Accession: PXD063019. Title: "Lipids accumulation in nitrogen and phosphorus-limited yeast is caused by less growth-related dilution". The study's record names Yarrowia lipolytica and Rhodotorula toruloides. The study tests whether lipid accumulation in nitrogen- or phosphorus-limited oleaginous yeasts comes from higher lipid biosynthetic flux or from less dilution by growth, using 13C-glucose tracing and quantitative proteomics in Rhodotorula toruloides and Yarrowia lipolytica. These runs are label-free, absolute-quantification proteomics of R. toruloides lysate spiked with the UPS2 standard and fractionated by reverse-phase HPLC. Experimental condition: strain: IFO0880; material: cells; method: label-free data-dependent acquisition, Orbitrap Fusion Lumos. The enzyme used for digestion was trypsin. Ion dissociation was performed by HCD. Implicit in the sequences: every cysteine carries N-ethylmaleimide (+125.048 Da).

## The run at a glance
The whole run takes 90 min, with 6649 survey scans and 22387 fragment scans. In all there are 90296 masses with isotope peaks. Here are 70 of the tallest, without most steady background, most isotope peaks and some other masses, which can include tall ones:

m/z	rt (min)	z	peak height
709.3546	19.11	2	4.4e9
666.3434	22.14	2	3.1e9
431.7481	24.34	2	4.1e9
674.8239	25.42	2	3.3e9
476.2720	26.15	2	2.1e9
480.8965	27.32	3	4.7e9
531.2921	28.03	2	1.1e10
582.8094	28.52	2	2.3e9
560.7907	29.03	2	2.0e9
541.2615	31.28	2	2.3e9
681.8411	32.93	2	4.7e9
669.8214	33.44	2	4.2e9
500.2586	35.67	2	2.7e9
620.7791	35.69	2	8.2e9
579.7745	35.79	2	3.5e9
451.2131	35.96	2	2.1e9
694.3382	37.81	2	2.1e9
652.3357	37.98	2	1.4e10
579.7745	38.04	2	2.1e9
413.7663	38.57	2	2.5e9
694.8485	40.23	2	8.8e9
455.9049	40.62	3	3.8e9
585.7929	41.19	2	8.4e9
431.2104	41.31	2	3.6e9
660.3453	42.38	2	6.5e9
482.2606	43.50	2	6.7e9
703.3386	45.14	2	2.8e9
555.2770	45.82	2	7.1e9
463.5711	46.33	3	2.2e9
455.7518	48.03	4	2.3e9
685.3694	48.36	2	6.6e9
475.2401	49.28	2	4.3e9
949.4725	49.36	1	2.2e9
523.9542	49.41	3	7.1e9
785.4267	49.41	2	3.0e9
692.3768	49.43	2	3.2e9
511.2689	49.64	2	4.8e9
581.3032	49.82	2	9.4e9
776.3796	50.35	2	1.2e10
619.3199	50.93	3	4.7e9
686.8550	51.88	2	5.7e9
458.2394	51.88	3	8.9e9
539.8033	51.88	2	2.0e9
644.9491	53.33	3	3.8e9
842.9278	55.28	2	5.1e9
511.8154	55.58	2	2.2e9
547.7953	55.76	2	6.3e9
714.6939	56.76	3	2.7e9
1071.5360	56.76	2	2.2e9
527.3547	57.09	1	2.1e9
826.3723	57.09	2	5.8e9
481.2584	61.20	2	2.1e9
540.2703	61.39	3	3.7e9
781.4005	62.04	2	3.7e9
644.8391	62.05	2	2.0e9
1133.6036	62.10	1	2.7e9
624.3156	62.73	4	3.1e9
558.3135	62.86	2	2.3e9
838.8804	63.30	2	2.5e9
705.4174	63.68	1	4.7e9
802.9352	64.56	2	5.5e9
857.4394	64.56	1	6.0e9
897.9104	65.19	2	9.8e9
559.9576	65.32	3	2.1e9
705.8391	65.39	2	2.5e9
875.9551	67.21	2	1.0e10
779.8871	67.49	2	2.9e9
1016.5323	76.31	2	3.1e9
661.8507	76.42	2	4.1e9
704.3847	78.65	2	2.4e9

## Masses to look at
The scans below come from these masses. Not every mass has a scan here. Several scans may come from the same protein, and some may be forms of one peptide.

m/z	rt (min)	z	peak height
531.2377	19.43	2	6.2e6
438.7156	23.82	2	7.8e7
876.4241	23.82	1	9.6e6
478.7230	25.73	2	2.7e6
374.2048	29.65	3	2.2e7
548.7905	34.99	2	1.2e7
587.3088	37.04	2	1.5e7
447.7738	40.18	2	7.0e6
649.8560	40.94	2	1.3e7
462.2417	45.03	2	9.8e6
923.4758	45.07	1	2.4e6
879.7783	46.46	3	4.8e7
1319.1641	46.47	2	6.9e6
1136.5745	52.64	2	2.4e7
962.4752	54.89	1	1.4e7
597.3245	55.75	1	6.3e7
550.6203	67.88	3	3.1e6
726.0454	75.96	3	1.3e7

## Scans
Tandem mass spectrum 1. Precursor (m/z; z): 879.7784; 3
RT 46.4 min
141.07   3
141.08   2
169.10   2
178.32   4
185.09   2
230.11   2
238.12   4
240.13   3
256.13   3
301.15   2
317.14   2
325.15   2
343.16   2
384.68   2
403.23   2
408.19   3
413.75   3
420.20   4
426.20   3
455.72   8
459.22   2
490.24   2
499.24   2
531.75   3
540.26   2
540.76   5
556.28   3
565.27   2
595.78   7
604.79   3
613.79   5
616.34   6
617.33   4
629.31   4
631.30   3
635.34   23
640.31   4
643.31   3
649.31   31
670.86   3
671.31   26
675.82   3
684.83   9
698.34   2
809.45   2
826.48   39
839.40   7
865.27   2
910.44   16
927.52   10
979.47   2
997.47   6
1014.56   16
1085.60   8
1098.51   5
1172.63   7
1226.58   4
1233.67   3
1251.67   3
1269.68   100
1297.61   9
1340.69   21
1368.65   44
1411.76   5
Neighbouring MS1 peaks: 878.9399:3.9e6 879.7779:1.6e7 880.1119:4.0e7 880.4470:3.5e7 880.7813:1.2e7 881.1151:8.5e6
Sequences that fit:
#1 RAEEGQPAASTQAAPSASTPLGGVVER (prob. 0.99)
Protein: DUF3835 domain-containing protein (FGENESH: predicted gene_8.35, A0A0K3CF43)
Peak identities:
141.07   3 ?
141.08   2 ?
169.10   2 PA internal
178.32   4 ?
185.09   2 PS internal
230.11   2 TQ internal
238.12   4 APS-18 internal
240.13   3 PAA internal
256.13   3 APS internal
301.15   2 TQA internal
317.14   2 STQ internal
325.15   2 ?
343.16   2 PSAS internal
384.68   2 b7(2+)
403.23   2 y3
408.19   3 ?
413.75   3 y8(2+)
420.20   4 b8(2+)
426.20   3 ?
455.72   8 b9(2+)
459.22   2 ?
490.24   2 b10-18(2+)
499.24   2 b10(2+)
531.75   3 ?
540.26   2 ?
540.76   5 b11-18(2+)
556.28   3 ?
565.27   2 ?
595.78   7 ?
604.79   3 b12-18(2+)
613.79   5 b12(2+)
616.34   6 y6
617.33   4 ?
629.31   4 ?
631.30   3 ?
635.34   23 y13(2+)
640.31   4 b13-18(2+)
643.31   3 a6
649.31   31 b13(2+)
670.86   3 y14(2+)
671.31   26 b6
675.82   3 b14-18(2+)
684.83   9 b14(2+)
698.34   2 ?
809.45   2 y8-17
826.48   39 y8
839.40   7 b8
865.27   2 ?
910.44   16 b9
927.52   10 y9
979.47   2 ?
997.47   6 b10
1014.56   16 y10
1085.60   8 y11
1098.51   5 b11
1172.63   7 y12
1226.58   4 b12
1233.67   3 ?
1251.67   3 y13-18
1269.68   100 y13
1297.61   9 b13
1340.69   21 ?
1368.65   44 b14
1411.76   5 y15

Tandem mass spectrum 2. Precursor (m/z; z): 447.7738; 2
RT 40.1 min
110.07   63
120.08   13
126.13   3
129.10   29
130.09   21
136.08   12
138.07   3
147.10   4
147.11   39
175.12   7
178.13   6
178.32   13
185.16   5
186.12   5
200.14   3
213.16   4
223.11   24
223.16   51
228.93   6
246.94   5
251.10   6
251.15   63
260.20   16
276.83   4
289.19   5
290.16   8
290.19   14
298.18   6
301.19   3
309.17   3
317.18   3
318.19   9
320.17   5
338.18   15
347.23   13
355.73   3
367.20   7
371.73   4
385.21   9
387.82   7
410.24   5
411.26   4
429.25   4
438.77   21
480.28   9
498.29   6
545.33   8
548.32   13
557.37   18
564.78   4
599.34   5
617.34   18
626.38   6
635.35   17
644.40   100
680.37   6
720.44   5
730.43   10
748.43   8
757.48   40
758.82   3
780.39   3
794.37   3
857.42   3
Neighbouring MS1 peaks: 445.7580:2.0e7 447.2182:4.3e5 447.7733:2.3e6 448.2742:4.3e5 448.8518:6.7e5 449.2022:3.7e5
Sequences that fit:
#1 HLSPLSLK (prob. 0.99)
Protein: Proteophosphoglycan ppg4 (FGENESH: predicted gene_12.35, A0A0K3CK00)
Peak identities:
110.07   63 imm(H)
120.08   13 ?
126.13   3 ?
129.10   29 y1-18
130.09   21 y1-17
136.08   12 ?
138.07   3 ?
147.10   4 ?
147.11   39 y1
175.12   7 ?
178.13   6 ?
178.32   13 ?
185.16   5 ?
186.12   5 ?
200.14   3 ?
213.16   4 ?
223.11   24 ?
223.16   51 a2
228.93   6 ?
246.94   5 ?
251.10   6 ?
251.15   63 b2
260.20   16 y2
276.83   4 ?
289.19   5 ?
290.16   8 ?
290.19   14 ?
298.18   6 LSP internal
301.19   3 ?
309.17   3 b6-18(2+)
317.18   3 ?
318.19   9 ?
320.17   5 b3-18
338.18   15 b3
347.23   13 y3
355.73   3 ?
367.20   7 ?
371.73   4 ?
385.21   9 SPLS internal
387.82   7 ?
410.24   5 ?
411.26   4 LSPL internal
429.25   4 ?
438.77   21 parent-18(2+)
480.28   9 ?
498.29   6 ?
545.33   8 ?
548.32   13 b5
557.37   18 y5
564.78   4 ?
599.34   5 ?
617.34   18 b6-18
626.38   6 y6-18
635.35   17 b6
644.40   100 y6
680.37   6 ?
720.44   5 a7
730.43   10 b7-18
748.43   8 b7
757.48   40 y7
758.82   3 ?
780.39   3 ?
794.37   3 ?
857.42   3 ?

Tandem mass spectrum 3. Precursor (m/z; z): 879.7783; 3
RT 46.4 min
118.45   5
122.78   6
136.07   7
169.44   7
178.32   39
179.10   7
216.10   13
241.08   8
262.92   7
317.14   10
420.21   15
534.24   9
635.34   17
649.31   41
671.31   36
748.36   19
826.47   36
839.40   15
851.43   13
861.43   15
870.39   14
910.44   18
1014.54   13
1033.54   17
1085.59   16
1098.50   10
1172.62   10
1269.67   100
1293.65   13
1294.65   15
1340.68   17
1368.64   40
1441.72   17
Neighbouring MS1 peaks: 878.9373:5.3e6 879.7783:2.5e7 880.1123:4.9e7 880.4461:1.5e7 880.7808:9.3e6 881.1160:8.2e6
The same precursor as scan 1 and at about the same time. The peaks in common include scan 1's b13(2+), b14, y8, y10, y11, y12, y13 and y13(2+).
Sequences that fit:
#1 RAEEGQPAASTQAAPSASTPLGGVVER (prob. 0.90)
Protein: DUF3835 domain-containing protein (FGENESH: predicted gene_8.35, A0A0K3CF43)
Peak identities:
118.45   5 ?
122.78   6 ?
136.07   7 ?
169.44   7 ?
178.32   39 ?
179.10   7 ?
216.10   13 ?
241.08   8 ?
262.92   7 ?
317.14   10 STQ internal
420.21   15 b8(2+)
534.24   9 ?
635.34   17 y13(2+)
649.31   41 b13(2+)
671.31   36 b6
748.36   19 ?
826.47   36 y8
839.40   15 b8
851.43   13 ?
861.43   15 ?
870.39   14 ?
910.44   18 b9
1014.54   13 y10
1033.54   17 ?
1085.59   16 y11
1098.50   10 b11
1172.62   10 y12
1269.67   100 y13
1293.65   13 ?
1294.65   15 ?
1340.68   17 ?
1368.64   40 b14
1441.72   17 ?

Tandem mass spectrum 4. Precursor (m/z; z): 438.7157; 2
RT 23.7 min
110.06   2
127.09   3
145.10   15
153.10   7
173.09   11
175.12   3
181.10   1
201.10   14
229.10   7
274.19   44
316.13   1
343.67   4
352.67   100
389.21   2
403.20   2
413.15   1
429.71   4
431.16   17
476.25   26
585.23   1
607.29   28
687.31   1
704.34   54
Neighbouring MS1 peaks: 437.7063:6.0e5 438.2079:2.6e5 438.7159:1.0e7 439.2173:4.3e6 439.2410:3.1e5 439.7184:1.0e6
Sequences that fit:
#1 ATPMSDVR (prob. 0.99)
Protein: Proteophosphoglycan ppg4 (FGENESH: predicted gene_12.35, A0A0K3CK00)
Peak identities:
110.06   2 ?
127.09   3 ?
145.10   15 a2
153.10   7 ?
173.09   11 b2
175.12   3 y1
181.10   1 ?
201.10   14 PM-28 internal
229.10   7 PM internal
274.19   44 y2
316.13   1 PMS internal
343.67   4 y6-18(2+)
352.67   100 y6(2+)
389.21   2 y3
403.20   2 y7(2+)
413.15   1 ?
429.71   4 parent-18(2+)
431.16   17 PMSD internal
476.25   26 y4
585.23   1 b6-18
607.29   28 y5
687.31   1 y6-17
704.34   54 y6

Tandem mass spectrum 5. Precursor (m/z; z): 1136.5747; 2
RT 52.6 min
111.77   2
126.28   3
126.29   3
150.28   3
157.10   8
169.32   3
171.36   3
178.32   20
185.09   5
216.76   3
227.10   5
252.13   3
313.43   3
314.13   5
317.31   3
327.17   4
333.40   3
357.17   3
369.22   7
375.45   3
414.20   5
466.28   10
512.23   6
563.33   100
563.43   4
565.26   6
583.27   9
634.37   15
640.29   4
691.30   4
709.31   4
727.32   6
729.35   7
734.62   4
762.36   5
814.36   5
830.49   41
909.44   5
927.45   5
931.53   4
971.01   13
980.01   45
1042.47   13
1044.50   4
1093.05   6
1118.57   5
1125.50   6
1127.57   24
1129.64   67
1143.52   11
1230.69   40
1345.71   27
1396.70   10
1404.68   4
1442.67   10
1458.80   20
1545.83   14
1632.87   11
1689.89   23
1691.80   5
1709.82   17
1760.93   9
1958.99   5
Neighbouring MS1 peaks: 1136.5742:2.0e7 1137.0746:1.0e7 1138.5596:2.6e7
Sequences that fit:
#1 SPEPTAGSSLDTPTTPVAPPPPR (prob. 0.99)
Protein: Uncharacterized protein (AAT19DRAFT_15753, A0A2T0A4V2)
Peak identities:
111.77   2 ?
126.28   3 ?
126.29   3 ?
150.28   3 ?
157.10   8 a2
169.32   3 ?
171.36   3 ?
178.32   20 ?
185.09   5 b2
216.76   3 ?
227.10   5 PE internal
252.13   3 ?
313.43   3 ?
314.13   5 b3
317.31   3 ?
327.17   4 PTAG internal
333.40   3 ?
357.17   3 ?
369.22   7 y3
375.45   3 ?
414.20   5 PTAGS internal
466.28   10 y4
512.23   6 b5
563.33   100 y5
563.43   4 ?
565.26   6 b6-18
583.27   9 b6
634.37   15 y6
640.29   4 b7
691.30   4 ?
709.31   4 b8-18
727.32   6 b8
729.35   7 ?
734.62   4 ?
762.36   5 ?
814.36   5 b9
830.49   41 y8
909.44   5 b10-18
927.45   5 b10
931.53   4 y9
971.01   13 y20-18(2+)
980.01   45 y20(2+)
1042.47   13 b11
1044.50   4 ?
1093.05   6 y22(2+)
1118.57   5 ?
1125.50   6 b12-18
1127.57   24 parent-18(2+)
1129.64   67 y11
1143.52   11 b12
1230.69   40 y12
1345.71   27 y13
1396.70   10 ?
1404.68   4 ?
1442.67   10 b15
1458.80   20 y14
1545.83   14 y15
1632.87   11 y16
1689.89   23 y17
1691.80   5 b18-18
1709.82   17 b18
1760.93   9 y18
1958.99   5 y20

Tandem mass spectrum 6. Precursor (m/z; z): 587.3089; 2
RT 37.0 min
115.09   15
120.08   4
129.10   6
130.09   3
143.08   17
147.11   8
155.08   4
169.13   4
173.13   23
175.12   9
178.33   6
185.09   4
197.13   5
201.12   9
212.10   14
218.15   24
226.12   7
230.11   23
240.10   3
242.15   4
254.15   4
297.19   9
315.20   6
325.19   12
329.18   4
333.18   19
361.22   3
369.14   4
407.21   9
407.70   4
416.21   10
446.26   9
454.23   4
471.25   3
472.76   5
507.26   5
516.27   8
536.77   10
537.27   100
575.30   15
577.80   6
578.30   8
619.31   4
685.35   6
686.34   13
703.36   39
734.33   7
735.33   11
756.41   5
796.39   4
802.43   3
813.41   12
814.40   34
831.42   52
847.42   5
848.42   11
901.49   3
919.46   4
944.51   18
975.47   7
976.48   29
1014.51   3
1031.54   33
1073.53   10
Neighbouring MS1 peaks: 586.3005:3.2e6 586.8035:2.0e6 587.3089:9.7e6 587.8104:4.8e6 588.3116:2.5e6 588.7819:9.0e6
Sequences that fit:
#1 AASLQQEIDAK (prob. 0.99)
Protein: DUF3835 domain-containing protein (FGENESH: predicted gene_8.35, A0A0K3CF43)
Peak identities:
115.09   15 a2
120.08   4 ?
129.10   6 y1-18
130.09   3 y1-17
143.08   17 b2
147.11   8 y1
155.08   4 ?
169.13   4 ?
173.13   23 ?
175.12   9 ?
178.33   6 ?
185.09   4 ?
197.13   5 ?
201.12   9 y2-17
212.10   14 b3-18
218.15   24 y2
226.12   7 ?
230.11   23 b3
240.10   3 ?
242.15   4 LQ internal
254.15   4 ?
297.19   9 ?
315.20   6 ?
325.19   12 b4-18
329.18   4 SLQ internal
333.18   19 y3
361.22   3 ?
369.14   4 ?
407.21   9 y7-18(2+)
407.70   4 y7-17(2+)
416.21   10 y7(2+)
446.26   9 y4
454.23   4 b5-17
471.25   3 b5
472.76   5 y8(2+)
507.26   5 y9-18(2+)
516.27   8 y9(2+)
536.77   10 ?
537.27   100 ?
575.30   15 y5
577.80   6 ?
578.30   8 parent-18(2+)
619.31   4 ?
685.35   6 y6-18
686.34   13 y6-17
703.36   39 y6
734.33   7 ?
735.33   11 ?
756.41   5 ?
796.39   4 ?
802.43   3 ?
813.41   12 y7-18
814.40   34 y7-17
831.42   52 y7
847.42   5 ?
848.42   11 ?
901.49   3 ?
919.46   4 ?
944.51   18 y8
975.47   7 ?
976.48   29 ?
1014.51   3 y9-17
1031.54   33 y9
1073.53   10 ?
Likely also present: VPGALDESVER/2 at m/z 586.30, with y1 175.12, b2 197.13, b3 254.15, y5 619.31, y6 734.33, y7 847.42, y9 975.47

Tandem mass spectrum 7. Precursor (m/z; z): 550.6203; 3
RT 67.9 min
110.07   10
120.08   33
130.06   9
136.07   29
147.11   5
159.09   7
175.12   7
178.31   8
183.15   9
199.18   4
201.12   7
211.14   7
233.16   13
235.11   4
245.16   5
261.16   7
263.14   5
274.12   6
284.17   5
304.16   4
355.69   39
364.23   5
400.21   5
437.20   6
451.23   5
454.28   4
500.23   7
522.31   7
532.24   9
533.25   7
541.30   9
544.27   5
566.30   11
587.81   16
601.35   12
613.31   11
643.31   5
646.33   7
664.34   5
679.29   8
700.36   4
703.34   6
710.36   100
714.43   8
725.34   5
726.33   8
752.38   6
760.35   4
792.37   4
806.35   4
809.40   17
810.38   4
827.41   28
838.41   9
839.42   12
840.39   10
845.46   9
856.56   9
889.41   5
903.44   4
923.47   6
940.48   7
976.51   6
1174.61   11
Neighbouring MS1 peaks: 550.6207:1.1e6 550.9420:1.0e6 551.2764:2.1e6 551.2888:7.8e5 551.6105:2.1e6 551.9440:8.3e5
Sequences that fit:
#1 QHPLSTYIPLCPR (prob. 0.99)
Protein: Succinate dehydrogenase assembly factor 3 (FGENESH: predicted gene_15.130, A0A0K3CPS8)
Peak identities:
110.07   10 imm(H)
120.08   33 ?
130.06   9 ?
136.07   29 imm(Y)
147.11   5 ?
159.09   7 ?
175.12   7 y1
178.31   8 ?
183.15   9 PL-28 internal
199.18   4 ?
201.12   7 LS internal
211.14   7 PL internal
233.16   13 ?
235.11   4 ?
245.16   5 ?
261.16   7 ?
263.14   5 ?
274.12   6 ?
284.17   5 ?
304.16   4 ?
355.69   39 y5(2+)
364.23   5 ?
400.21   5 ?
437.20   6 ?
451.23   5 ?
454.28   4 ?
500.23   7 y3
522.31   7 ?
532.24   9 ?
533.25   7 ?
541.30   9 ?
544.27   5 y8(2+)
566.30   11 ?
587.81   16 y9(2+)
601.35   12 ?
613.31   11 y4
643.31   5 ?
646.33   7 b6-18
664.34   5 b6
679.29   8 ?
700.36   4 ?
703.34   6 ?
710.36   100 y5
714.43   8 ?
725.34   5 ?
726.33   8 ?
752.38   6 ?
760.35   4 ?
792.37   4 ?
806.35   4 ?
809.40   17 b7-18
810.38   4 b7-17
827.41   28 b7
838.41   9 ?
839.42   12 ?
840.39   10 ?
845.46   9 ?
856.56   9 ?
889.41   5 ?
903.44   4 ?
923.47   6 b8-17
940.48   7 b8
976.51   6 ?
1174.61   11 y9
Likely also present: FSNQPTMMLFAVHK/3 at m/z 550.94, with y1 147.11, b2 235.11, y2 284.17, y4 454.28, y5 601.35, y6 714.43, b7 806.35, y7 845.46, y8 976.51

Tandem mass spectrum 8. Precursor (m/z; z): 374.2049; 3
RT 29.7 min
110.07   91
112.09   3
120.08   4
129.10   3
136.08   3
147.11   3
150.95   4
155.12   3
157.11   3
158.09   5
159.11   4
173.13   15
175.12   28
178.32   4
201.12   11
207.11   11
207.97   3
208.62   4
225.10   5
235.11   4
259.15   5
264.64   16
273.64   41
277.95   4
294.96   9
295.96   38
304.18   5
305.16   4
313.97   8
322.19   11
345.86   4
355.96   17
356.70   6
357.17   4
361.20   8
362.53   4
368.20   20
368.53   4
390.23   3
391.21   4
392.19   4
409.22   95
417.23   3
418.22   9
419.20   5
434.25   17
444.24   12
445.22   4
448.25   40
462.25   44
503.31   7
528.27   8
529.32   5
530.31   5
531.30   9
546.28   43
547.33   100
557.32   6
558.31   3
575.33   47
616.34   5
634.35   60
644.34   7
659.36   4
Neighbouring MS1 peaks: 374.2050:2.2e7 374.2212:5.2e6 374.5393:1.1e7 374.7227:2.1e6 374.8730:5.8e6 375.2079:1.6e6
Sequences that fit:
#1 RFGTLHSFR (prob. 0.99)
Protein: RHTO0S01e14730g1_1 (RHTO0S_01e14730g, A0A061AN10)
Peak identities:
110.07   91 imm(H)
112.09   3 imm(R-17)
120.08   4 imm(F)
129.10   3 ?
136.08   3 ?
147.11   3 ?
150.95   4 ?
155.12   3 ?
157.11   3 y1-18
158.09   5 y1-17
159.11   4 ?
173.13   15 ?
175.12   28 y1
178.32   4 ?
201.12   11 ?
207.11   11 SF-28 internal
207.97   3 ?
208.62   4 ?
225.10   5 HS internal
235.11   4 SF internal
259.15   5 ?
264.64   16 y4-18(2+)
273.64   41 y4(2+)
277.95   4 ?
294.96   9 ?
295.96   38 ?
304.18   5 b2
305.16   4 y2-17
313.97   8 ?
322.19   11 y2
345.86   4 ?
355.96   17 ?
356.70   6 b6(2+)
357.17   4 ?
361.20   8 ?
362.53   4 ?
368.20   20 parent-18(3+)
368.53   4 parent-17(3+)
390.23   3 ?
391.21   4 y3-18
392.19   4 y3-17
409.22   95 y3
417.23   3 ?
418.22   9 ?
419.20   5 ?
434.25   17 a4
444.24   12 b4-18
445.22   4 b4-17
448.25   40 ?
462.25   44 b4
503.31   7 ?
528.27   8 y4-18
529.32   5 ?
530.31   5 ?
531.30   9 ?
546.28   43 y4
547.33   100 ?
557.32   6 b5-18
558.31   3 b5-17
575.33   47 b5
616.34   5 ?
634.35   60 ?
644.34   7 ?
659.36   4 y5

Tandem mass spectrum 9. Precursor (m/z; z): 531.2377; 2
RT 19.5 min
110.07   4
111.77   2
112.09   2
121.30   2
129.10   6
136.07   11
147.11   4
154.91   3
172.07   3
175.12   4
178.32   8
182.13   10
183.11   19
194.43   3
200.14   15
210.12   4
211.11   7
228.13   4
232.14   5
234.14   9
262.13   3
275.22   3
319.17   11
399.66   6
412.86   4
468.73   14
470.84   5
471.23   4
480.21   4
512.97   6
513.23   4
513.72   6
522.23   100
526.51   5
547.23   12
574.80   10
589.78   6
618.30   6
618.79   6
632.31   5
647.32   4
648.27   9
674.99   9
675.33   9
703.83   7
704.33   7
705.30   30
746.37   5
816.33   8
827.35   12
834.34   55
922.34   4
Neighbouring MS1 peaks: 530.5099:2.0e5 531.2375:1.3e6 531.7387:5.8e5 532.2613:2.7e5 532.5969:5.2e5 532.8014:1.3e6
Sequences that fit:
#1 QVEGTCSGR (prob. 0.99)
Protein: RHTO0S21e02696g1_1 (FGENESH: predicted gene_9.1, A0A061BG80)
Peak identities:
110.07   4 ?
111.77   2 ?
112.09   2 imm(R-17)
121.30   2 ?
129.10   6 ?
136.07   11 ?
147.11   4 ?
154.91   3 ?
172.07   3 ?
175.12   4 y1
178.32   8 ?
182.13   10 ?
183.11   19 ?
194.43   3 ?
200.14   15 a2
210.12   4 b2-18
211.11   7 b2-17
228.13   4 b2
232.14   5 y2
234.14   9 ?
262.13   3 ?
275.22   3 ?
319.17   11 y3
399.66   6 ?
412.86   4 ?
468.73   14 ?
470.84   5 ?
471.23   4 ?
480.21   4 ?
512.97   6 ?
513.23   4 ?
513.72   6 ?
522.23   100 parent-18(2+)
526.51   5 ?
547.23   12 y4
574.80   10 ?
589.78   6 ?
618.30   6 ?
618.79   6 ?
632.31   5 ?
647.32   4 ?
648.27   9 y5
674.99   9 ?
675.33   9 ?
703.83   7 ?
704.33   7 ?
705.30   30 y6
746.37   5 ?
816.33   8 y7-18
827.35   12 ?
834.34   55 y7
922.34   4 ?

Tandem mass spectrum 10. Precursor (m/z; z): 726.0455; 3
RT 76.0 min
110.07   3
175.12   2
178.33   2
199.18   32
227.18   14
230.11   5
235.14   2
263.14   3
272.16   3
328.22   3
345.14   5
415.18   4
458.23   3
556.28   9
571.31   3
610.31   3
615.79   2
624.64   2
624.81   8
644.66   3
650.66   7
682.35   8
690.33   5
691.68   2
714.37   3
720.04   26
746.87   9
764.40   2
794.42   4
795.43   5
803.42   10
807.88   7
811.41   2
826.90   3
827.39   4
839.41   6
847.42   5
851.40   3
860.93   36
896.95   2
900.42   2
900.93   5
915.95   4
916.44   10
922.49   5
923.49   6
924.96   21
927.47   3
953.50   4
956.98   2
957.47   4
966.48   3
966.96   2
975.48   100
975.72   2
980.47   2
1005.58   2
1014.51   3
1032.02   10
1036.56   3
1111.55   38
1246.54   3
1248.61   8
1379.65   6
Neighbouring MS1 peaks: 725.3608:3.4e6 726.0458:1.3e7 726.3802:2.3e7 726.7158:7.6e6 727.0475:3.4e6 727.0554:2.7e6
Sequences that fit:
#1 LLTQDLIMHPSYFNQSLR (prob. 0.99)
Protein: RHTO0S21e02696g1_1 (FGENESH: predicted gene_9.1, A0A061BG80)
Peak identities:
110.07   3 imm(H)
175.12   2 y1
178.33   2 ?
199.18   32 a2
227.18   14 b2
230.11   5 TQ internal
235.14   2 ?
263.14   3 ?
272.16   3 ?
328.22   3 b3
345.14   5 TQD internal
415.18   4 ?
458.23   3 LTQD internal
556.28   9 y9(2+)
571.31   3 b5
610.31   3 ?
615.79   2 ?
624.64   2 ?
624.81   8 y10(2+)
644.66   3 ?
650.66   7 y16(3+)
682.35   8 ?
690.33   5 y11(2+)
691.68   2 ?
714.37   3 ?
720.04   26 parent-18(3+)
746.87   9 y12(2+)
764.40   2 y6
794.42   4 ?
795.43   5 ?
803.42   10 y13(2+)
807.88   7 ?
811.41   2 ?
826.90   3 ?
827.39   4 ?
839.41   6 ?
847.42   5 ?
851.40   3 ?
860.93   36 y14(2+)
896.95   2 ?
900.42   2 ?
900.93   5 ?
915.95   4 y15-18(2+)
916.44   10 y15-17(2+)
922.49   5 ?
923.49   6 ?
924.96   21 y15(2+)
927.47   3 y7
953.50   4 ?
956.98   2 ?
957.47   4 ?
966.48   3 y16-18(2+)
966.96   2 y16-17(2+)
975.48   100 y16(2+)
975.72   2 ?
980.47   2 ?
1005.58   2 ?
1014.51   3 y8
1032.02   10 y17(2+)
1036.56   3 ?
1111.55   38 y9
1246.54   3 ?
1248.61   8 y10
1379.65   6 y11

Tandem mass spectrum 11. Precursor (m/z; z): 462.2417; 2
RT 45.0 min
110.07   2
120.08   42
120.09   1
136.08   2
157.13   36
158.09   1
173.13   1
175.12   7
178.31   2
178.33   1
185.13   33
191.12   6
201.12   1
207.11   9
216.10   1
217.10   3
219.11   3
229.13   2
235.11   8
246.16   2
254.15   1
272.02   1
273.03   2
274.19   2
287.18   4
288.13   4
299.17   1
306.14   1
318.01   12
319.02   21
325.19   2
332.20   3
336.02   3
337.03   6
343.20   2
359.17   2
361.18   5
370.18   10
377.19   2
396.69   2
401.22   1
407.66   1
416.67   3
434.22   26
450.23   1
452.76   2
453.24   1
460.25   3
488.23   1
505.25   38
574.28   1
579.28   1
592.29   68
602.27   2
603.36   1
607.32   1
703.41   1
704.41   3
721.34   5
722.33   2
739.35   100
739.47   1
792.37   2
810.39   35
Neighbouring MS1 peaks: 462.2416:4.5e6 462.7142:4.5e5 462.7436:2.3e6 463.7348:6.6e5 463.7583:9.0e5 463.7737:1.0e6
Sequences that fit:
#1 LAFSAGMAR (prob. 0.99)
Protein: RHTO0S01e14730g1_1 (RHTO0S_01e14730g, A0A061AN10)
Peak identities:
110.07   2 ?
120.08   42 imm(F)
120.09   1 ?
136.08   2 ?
157.13   36 a2
158.09   1 y1-17
173.13   1 ?
175.12   7 y1
178.31   2 ?
178.33   1 ?
185.13   33 b2
191.12   6 AF-28 internal
201.12   1 ?
207.11   9 FS-28 internal
216.10   1 SAG internal
217.10   3 FS-18 internal
219.11   3 AF internal
229.13   2 y2-17
235.11   8 FS internal
246.16   2 y2
254.15   1 ?
272.02   1 ?
273.03   2 ?
274.19   2 ?
287.18   4 ?
288.13   4 y6-17(2+)
299.17   1 ?
306.14   1 AFS internal
318.01   12 ?
319.02   21 ?
325.19   2 ?
332.20   3 b3
336.02   3 ?
337.03   6 ?
343.20   2 ?
359.17   2 ?
361.18   5 y7-18(2+)
370.18   10 y7(2+)
377.19   2 y3
396.69   2 y8-18(2+)
401.22   1 b4-18
407.66   1 ?
416.67   3 ?
434.22   26 y4
450.23   1 ?
452.76   2 ?
453.24   1 parent-18(2+)
460.25   3 ?
488.23   1 y5-17
505.25   38 y5
574.28   1 y6-18
579.28   1 ?
592.29   68 y6
602.27   2 ?
603.36   1 ?
607.32   1 ?
703.41   1 ?
704.41   3 ?
721.34   5 y7-18
722.33   2 y7-17
739.35   100 y7
739.47   1 ?
792.37   2 y8-18
810.39   35 y8

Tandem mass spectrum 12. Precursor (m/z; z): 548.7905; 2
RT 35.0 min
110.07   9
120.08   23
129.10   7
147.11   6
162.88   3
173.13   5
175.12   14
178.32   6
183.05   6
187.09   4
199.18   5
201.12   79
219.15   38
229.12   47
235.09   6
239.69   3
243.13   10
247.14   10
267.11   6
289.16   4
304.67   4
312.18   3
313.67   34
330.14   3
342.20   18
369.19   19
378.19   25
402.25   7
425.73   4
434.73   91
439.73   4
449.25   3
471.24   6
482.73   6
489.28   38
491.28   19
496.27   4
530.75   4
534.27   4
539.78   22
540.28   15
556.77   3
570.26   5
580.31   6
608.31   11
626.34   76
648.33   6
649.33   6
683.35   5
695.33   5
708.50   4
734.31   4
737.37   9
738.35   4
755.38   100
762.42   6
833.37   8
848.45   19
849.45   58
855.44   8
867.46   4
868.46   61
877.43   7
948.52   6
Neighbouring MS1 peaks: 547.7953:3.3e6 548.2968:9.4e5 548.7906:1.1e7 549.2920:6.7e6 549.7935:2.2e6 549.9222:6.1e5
Sequences that fit:
#1 DIIEHSLNR (prob. 0.99)
Protein: Proteophosphoglycan ppg4 (FGENESH: predicted gene_12.35, A0A0K3CK00)
Peak identities:
110.07   9 imm(H)
120.08   23 ?
129.10   7 ?
147.11   6 ?
162.88   3 ?
173.13   5 ?
175.12   14 y1
178.32   6 ?
183.05   6 ?
187.09   4 ?
199.18   5 ?
201.12   79 a2
219.15   38 ?
229.12   47 b2
235.09   6 ?
239.69   3 ?
243.13   10 IE internal
247.14   10 ?
267.11   6 EH internal
289.16   4 y2
304.67   4 y5-18(2+)
312.18   3 ?
313.67   34 y5(2+)
330.14   3 ?
342.20   18 b3
369.19   19 y6-18(2+)
378.19   25 y6(2+)
402.25   7 y3
425.73   4 y7-18(2+)
434.73   91 y7(2+)
439.73   4 ?
449.25   3 ?
471.24   6 b4
482.73   6 ?
489.28   38 y4
491.28   19 y8(2+)
496.27   4 ?
530.75   4 ?
534.27   4 ?
539.78   22 parent-18(2+)
540.28   15 parent-17(2+)
556.77   3 ?
570.26   5 ?
580.31   6 a5
608.31   11 b5
626.34   76 y5
648.33   6 ?
649.33   6 ?
683.35   5 ?
695.33   5 b6
708.50   4 ?
734.31   4 ?
737.37   9 y6-18
738.35   4 y6-17
755.38   100 y6
762.42   6 ?
833.37   8 ?
848.45   19 ?
849.45   58 ?
855.44   8 ?
867.46   4 ?
868.46   61 y7
877.43   7 ?
948.52   6 ?

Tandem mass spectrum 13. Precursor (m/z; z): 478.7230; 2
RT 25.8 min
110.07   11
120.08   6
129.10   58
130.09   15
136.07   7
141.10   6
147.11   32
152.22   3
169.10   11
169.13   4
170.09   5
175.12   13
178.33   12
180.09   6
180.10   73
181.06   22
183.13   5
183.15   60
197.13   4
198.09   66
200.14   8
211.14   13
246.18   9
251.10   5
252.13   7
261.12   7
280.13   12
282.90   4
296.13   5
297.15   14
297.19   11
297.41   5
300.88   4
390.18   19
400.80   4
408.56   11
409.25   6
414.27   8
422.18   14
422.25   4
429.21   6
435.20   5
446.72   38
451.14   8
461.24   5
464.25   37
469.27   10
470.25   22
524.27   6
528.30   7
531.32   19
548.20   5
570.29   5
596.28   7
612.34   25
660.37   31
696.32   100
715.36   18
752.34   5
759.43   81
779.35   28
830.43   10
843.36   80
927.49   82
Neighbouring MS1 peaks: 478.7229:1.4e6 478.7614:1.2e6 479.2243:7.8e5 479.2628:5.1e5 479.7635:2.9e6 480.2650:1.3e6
Sequences that fit:
#1 IM[Oxidation]GDDYVK (prob. 0.99)
Protein: a variant or close relative of Succinate dehydrogenase assembly factor 3 (FGENESH: predicted gene_15.130, A0A0K3CPS8)
Peak identities:
110.07   11 ?
120.08   6 ?
129.10   58 y1-18
130.09   15 y1-17
136.07   7 imm(Y)
141.10   6 ?
147.11   32 y1
152.22   3 ?
169.10   11 ?
169.13   4 ?
170.09   5 ?
175.12   13 ?
178.33   12 ?
180.09   6 ?
180.10   73 ?
181.06   22 ?
183.13   5 ?
183.15   60 ?
197.13   4 b2-64
198.09   66 ?
200.14   8 ?
211.14   13 ?
246.18   9 y2
251.10   5 ?
252.13   7 ?
261.12   7 b2
280.13   12 ?
282.90   4 ?
296.13   5 ?
297.15   14 ?
297.19   11 ?
297.41   5 ?
300.88   4 ?
390.18   19 y7-64(2+)
400.80   4 ?
408.56   11 ?
409.25   6 y3
414.27   8 ?
422.18   14 y7(2+)
422.25   4 ?
429.21   6 ?
435.20   5 ?
446.72   38 parent-64(2+)
451.14   8 GDDY internal
461.24   5 ?
464.25   37 ?
469.27   10 ?
470.25   22 ?
524.27   6 y4
528.30   7 ?
531.32   19 ?
548.20   5 b5
570.29   5 ?
596.28   7 ?
612.34   25 ?
660.37   31 ?
696.32   100 y6
715.36   18 ?
752.34   5 ?
759.43   81 ?
779.35   28 y7-64
830.43   10 ?
843.36   80 y7
927.49   82 ?

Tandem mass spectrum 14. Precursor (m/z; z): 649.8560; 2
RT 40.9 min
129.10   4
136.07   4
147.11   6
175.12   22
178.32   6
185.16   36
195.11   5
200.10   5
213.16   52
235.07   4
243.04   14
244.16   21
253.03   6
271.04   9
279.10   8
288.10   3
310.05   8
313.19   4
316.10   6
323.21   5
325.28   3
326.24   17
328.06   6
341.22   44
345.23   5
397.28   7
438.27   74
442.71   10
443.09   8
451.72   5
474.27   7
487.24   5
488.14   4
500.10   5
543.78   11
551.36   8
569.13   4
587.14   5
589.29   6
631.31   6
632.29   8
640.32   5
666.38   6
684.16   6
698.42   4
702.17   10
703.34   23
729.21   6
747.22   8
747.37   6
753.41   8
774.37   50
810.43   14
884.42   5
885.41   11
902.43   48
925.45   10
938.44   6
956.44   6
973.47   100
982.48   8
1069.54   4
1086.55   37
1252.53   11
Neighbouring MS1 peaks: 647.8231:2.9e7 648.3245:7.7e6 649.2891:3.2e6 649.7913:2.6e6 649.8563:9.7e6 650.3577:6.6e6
Sequences that fit:
#1 VLIAQANDEVAR (prob. 0.99)
Protein: Uncharacterized protein (AAT19DRAFT_15753, A0A2T0A4V2)
Peak identities:
129.10   4 ?
136.07   4 ?
147.11   6 ?
175.12   22 y1
178.32   6 ?
185.16   36 a2
195.11   5 ?
200.10   5 AQ internal
213.16   52 b2
235.07   4 ?
243.04   14 ?
244.16   21 ?
253.03   6 ?
271.04   9 ?
279.10   8 ?
288.10   3 ?
310.05   8 ?
313.19   4 IAQ internal
316.10   6 ?
323.21   5 ?
325.28   3 ?
326.24   17 b3
328.06   6 ?
341.22   44 ?
345.23   5 y3
397.28   7 b4
438.27   74 ?
442.71   10 y8-18(2+)
443.09   8 ?
451.72   5 y8(2+)
474.27   7 y4
487.24   5 y9(2+)
488.14   4 ?
500.10   5 ?
543.78   11 y10(2+)
551.36   8 ?
569.13   4 ?
587.14   5 ?
589.29   6 y5
631.31   6 ?
632.29   8 ?
640.32   5 ?
666.38   6 ?
684.16   6 ?
698.42   4 ?
702.17   10 ?
703.34   23 y6
729.21   6 ?
747.22   8 ?
747.37   6 ?
753.41   8 ?
774.37   50 y7
810.43   14 ?
884.42   5 y8-18
885.41   11 y8-17
902.43   48 y8
925.45   10 ?
938.44   6 ?
956.44   6 y9-17
973.47   100 y9
982.48   8 ?
1069.54   4 ?
1086.55   37 y10
1252.53   11 ?
Likely also present: CSGDGSDLPPPK/2 at m/z 649.29, with y1 147.11, y2 244.16, b2 316.10, y3 341.22, y4 438.27, b4 488.14, y5 551.36, y6 666.38, b7 747.22, y7 753.41, y8 810.43, y9 925.45, y10 982.48

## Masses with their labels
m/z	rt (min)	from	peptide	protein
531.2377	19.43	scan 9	QVEGTCSGR	RHTO0S21e02696g1_1 (A0A061BG80)
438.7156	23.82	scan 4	ATPMSDVR	Proteophosphoglycan ppg4 (A0A0K3CK00)
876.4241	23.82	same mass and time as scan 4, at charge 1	ATPMSDVR	Proteophosphoglycan ppg4 (A0A0K3CK00)
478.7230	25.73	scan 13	IM[Oxidation]GDDYVK	a variant or close relative of Succinate dehydrogenase assembly factor 3 (A0A0K3CPS8)
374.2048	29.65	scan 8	RFGTLHSFR	RHTO0S01e14730g1_1 (A0A061AN10)
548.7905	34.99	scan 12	DIIEHSLNR	Proteophosphoglycan ppg4 (A0A0K3CK00)
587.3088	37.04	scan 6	AASLQQEIDAK	DUF3835 domain-containing protein (A0A0K3CF43)
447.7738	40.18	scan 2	HLSPLSLK	Proteophosphoglycan ppg4 (A0A0K3CK00)
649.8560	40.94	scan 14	VLIAQANDEVAR	Uncharacterized protein (A0A2T0A4V2)
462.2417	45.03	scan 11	LAFSAGMAR	RHTO0S01e14730g1_1 (A0A061AN10)
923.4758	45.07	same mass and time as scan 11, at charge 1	LAFSAGMAR	RHTO0S01e14730g1_1 (A0A061AN10)
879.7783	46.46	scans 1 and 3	RAEEGQPAASTQAAPSASTPLGGVVER	DUF3835 domain-containing protein (A0A0K3CF43)
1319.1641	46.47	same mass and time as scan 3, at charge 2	RAEEGQPAASTQAAPSASTPLGGVVER	DUF3835 domain-containing protein (A0A0K3CF43)
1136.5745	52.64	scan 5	SPEPTAGSSLDTPTTPVAPPPPR	Uncharacterized protein (A0A2T0A4V2)
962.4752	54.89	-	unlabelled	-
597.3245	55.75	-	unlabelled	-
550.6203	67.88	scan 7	QHPLSTYIPLCPR	Succinate dehydrogenase assembly factor 3 (A0A0K3CPS8)
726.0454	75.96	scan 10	LLTQDLIMHPSYFNQSLR	RHTO0S21e02696g1_1 (A0A061BG80)

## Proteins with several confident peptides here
- Scans 1, 3 and 6: 2 peptides of DUF3835 domain-containing protein (FGENESH: predicted gene_8.35, A0A0K3CF43). These scans cover residues 130-140 and 834-860 of its 898 residues.
- Scans 2, 4 and 12: 3 peptides of Proteophosphoglycan ppg4 (FGENESH: predicted gene_12.35, A0A0K3CK00). These scans cover residues 68-75, 84-91 and 203-211 of its 449 residues.
- Scans 5 and 14: 2 peptides of Uncharacterized protein (AAT19DRAFT_15753, A0A2T0A4V2). These scans cover residues 663-685 and 1059-1070 of its 1128 residues.
- Scans 7 and 13: 2 peptides of Succinate dehydrogenase assembly factor 3 (FGENESH: predicted gene_15.130, A0A0K3CPS8) or of its close relatives.
- Scans 8 and 11: 2 peptides of RHTO0S01e14730g1_1 (RHTO0S_01e14730g, A0A061AN10). These scans cover residues 283-291 and 332-340 of its 447 residues.
- Scans 9 and 10: 2 peptides of RHTO0S21e02696g1_1 (FGENESH: predicted gene_9.1, A0A061BG80). These scans cover residues 6-23 and 33-41 of its 177 residues.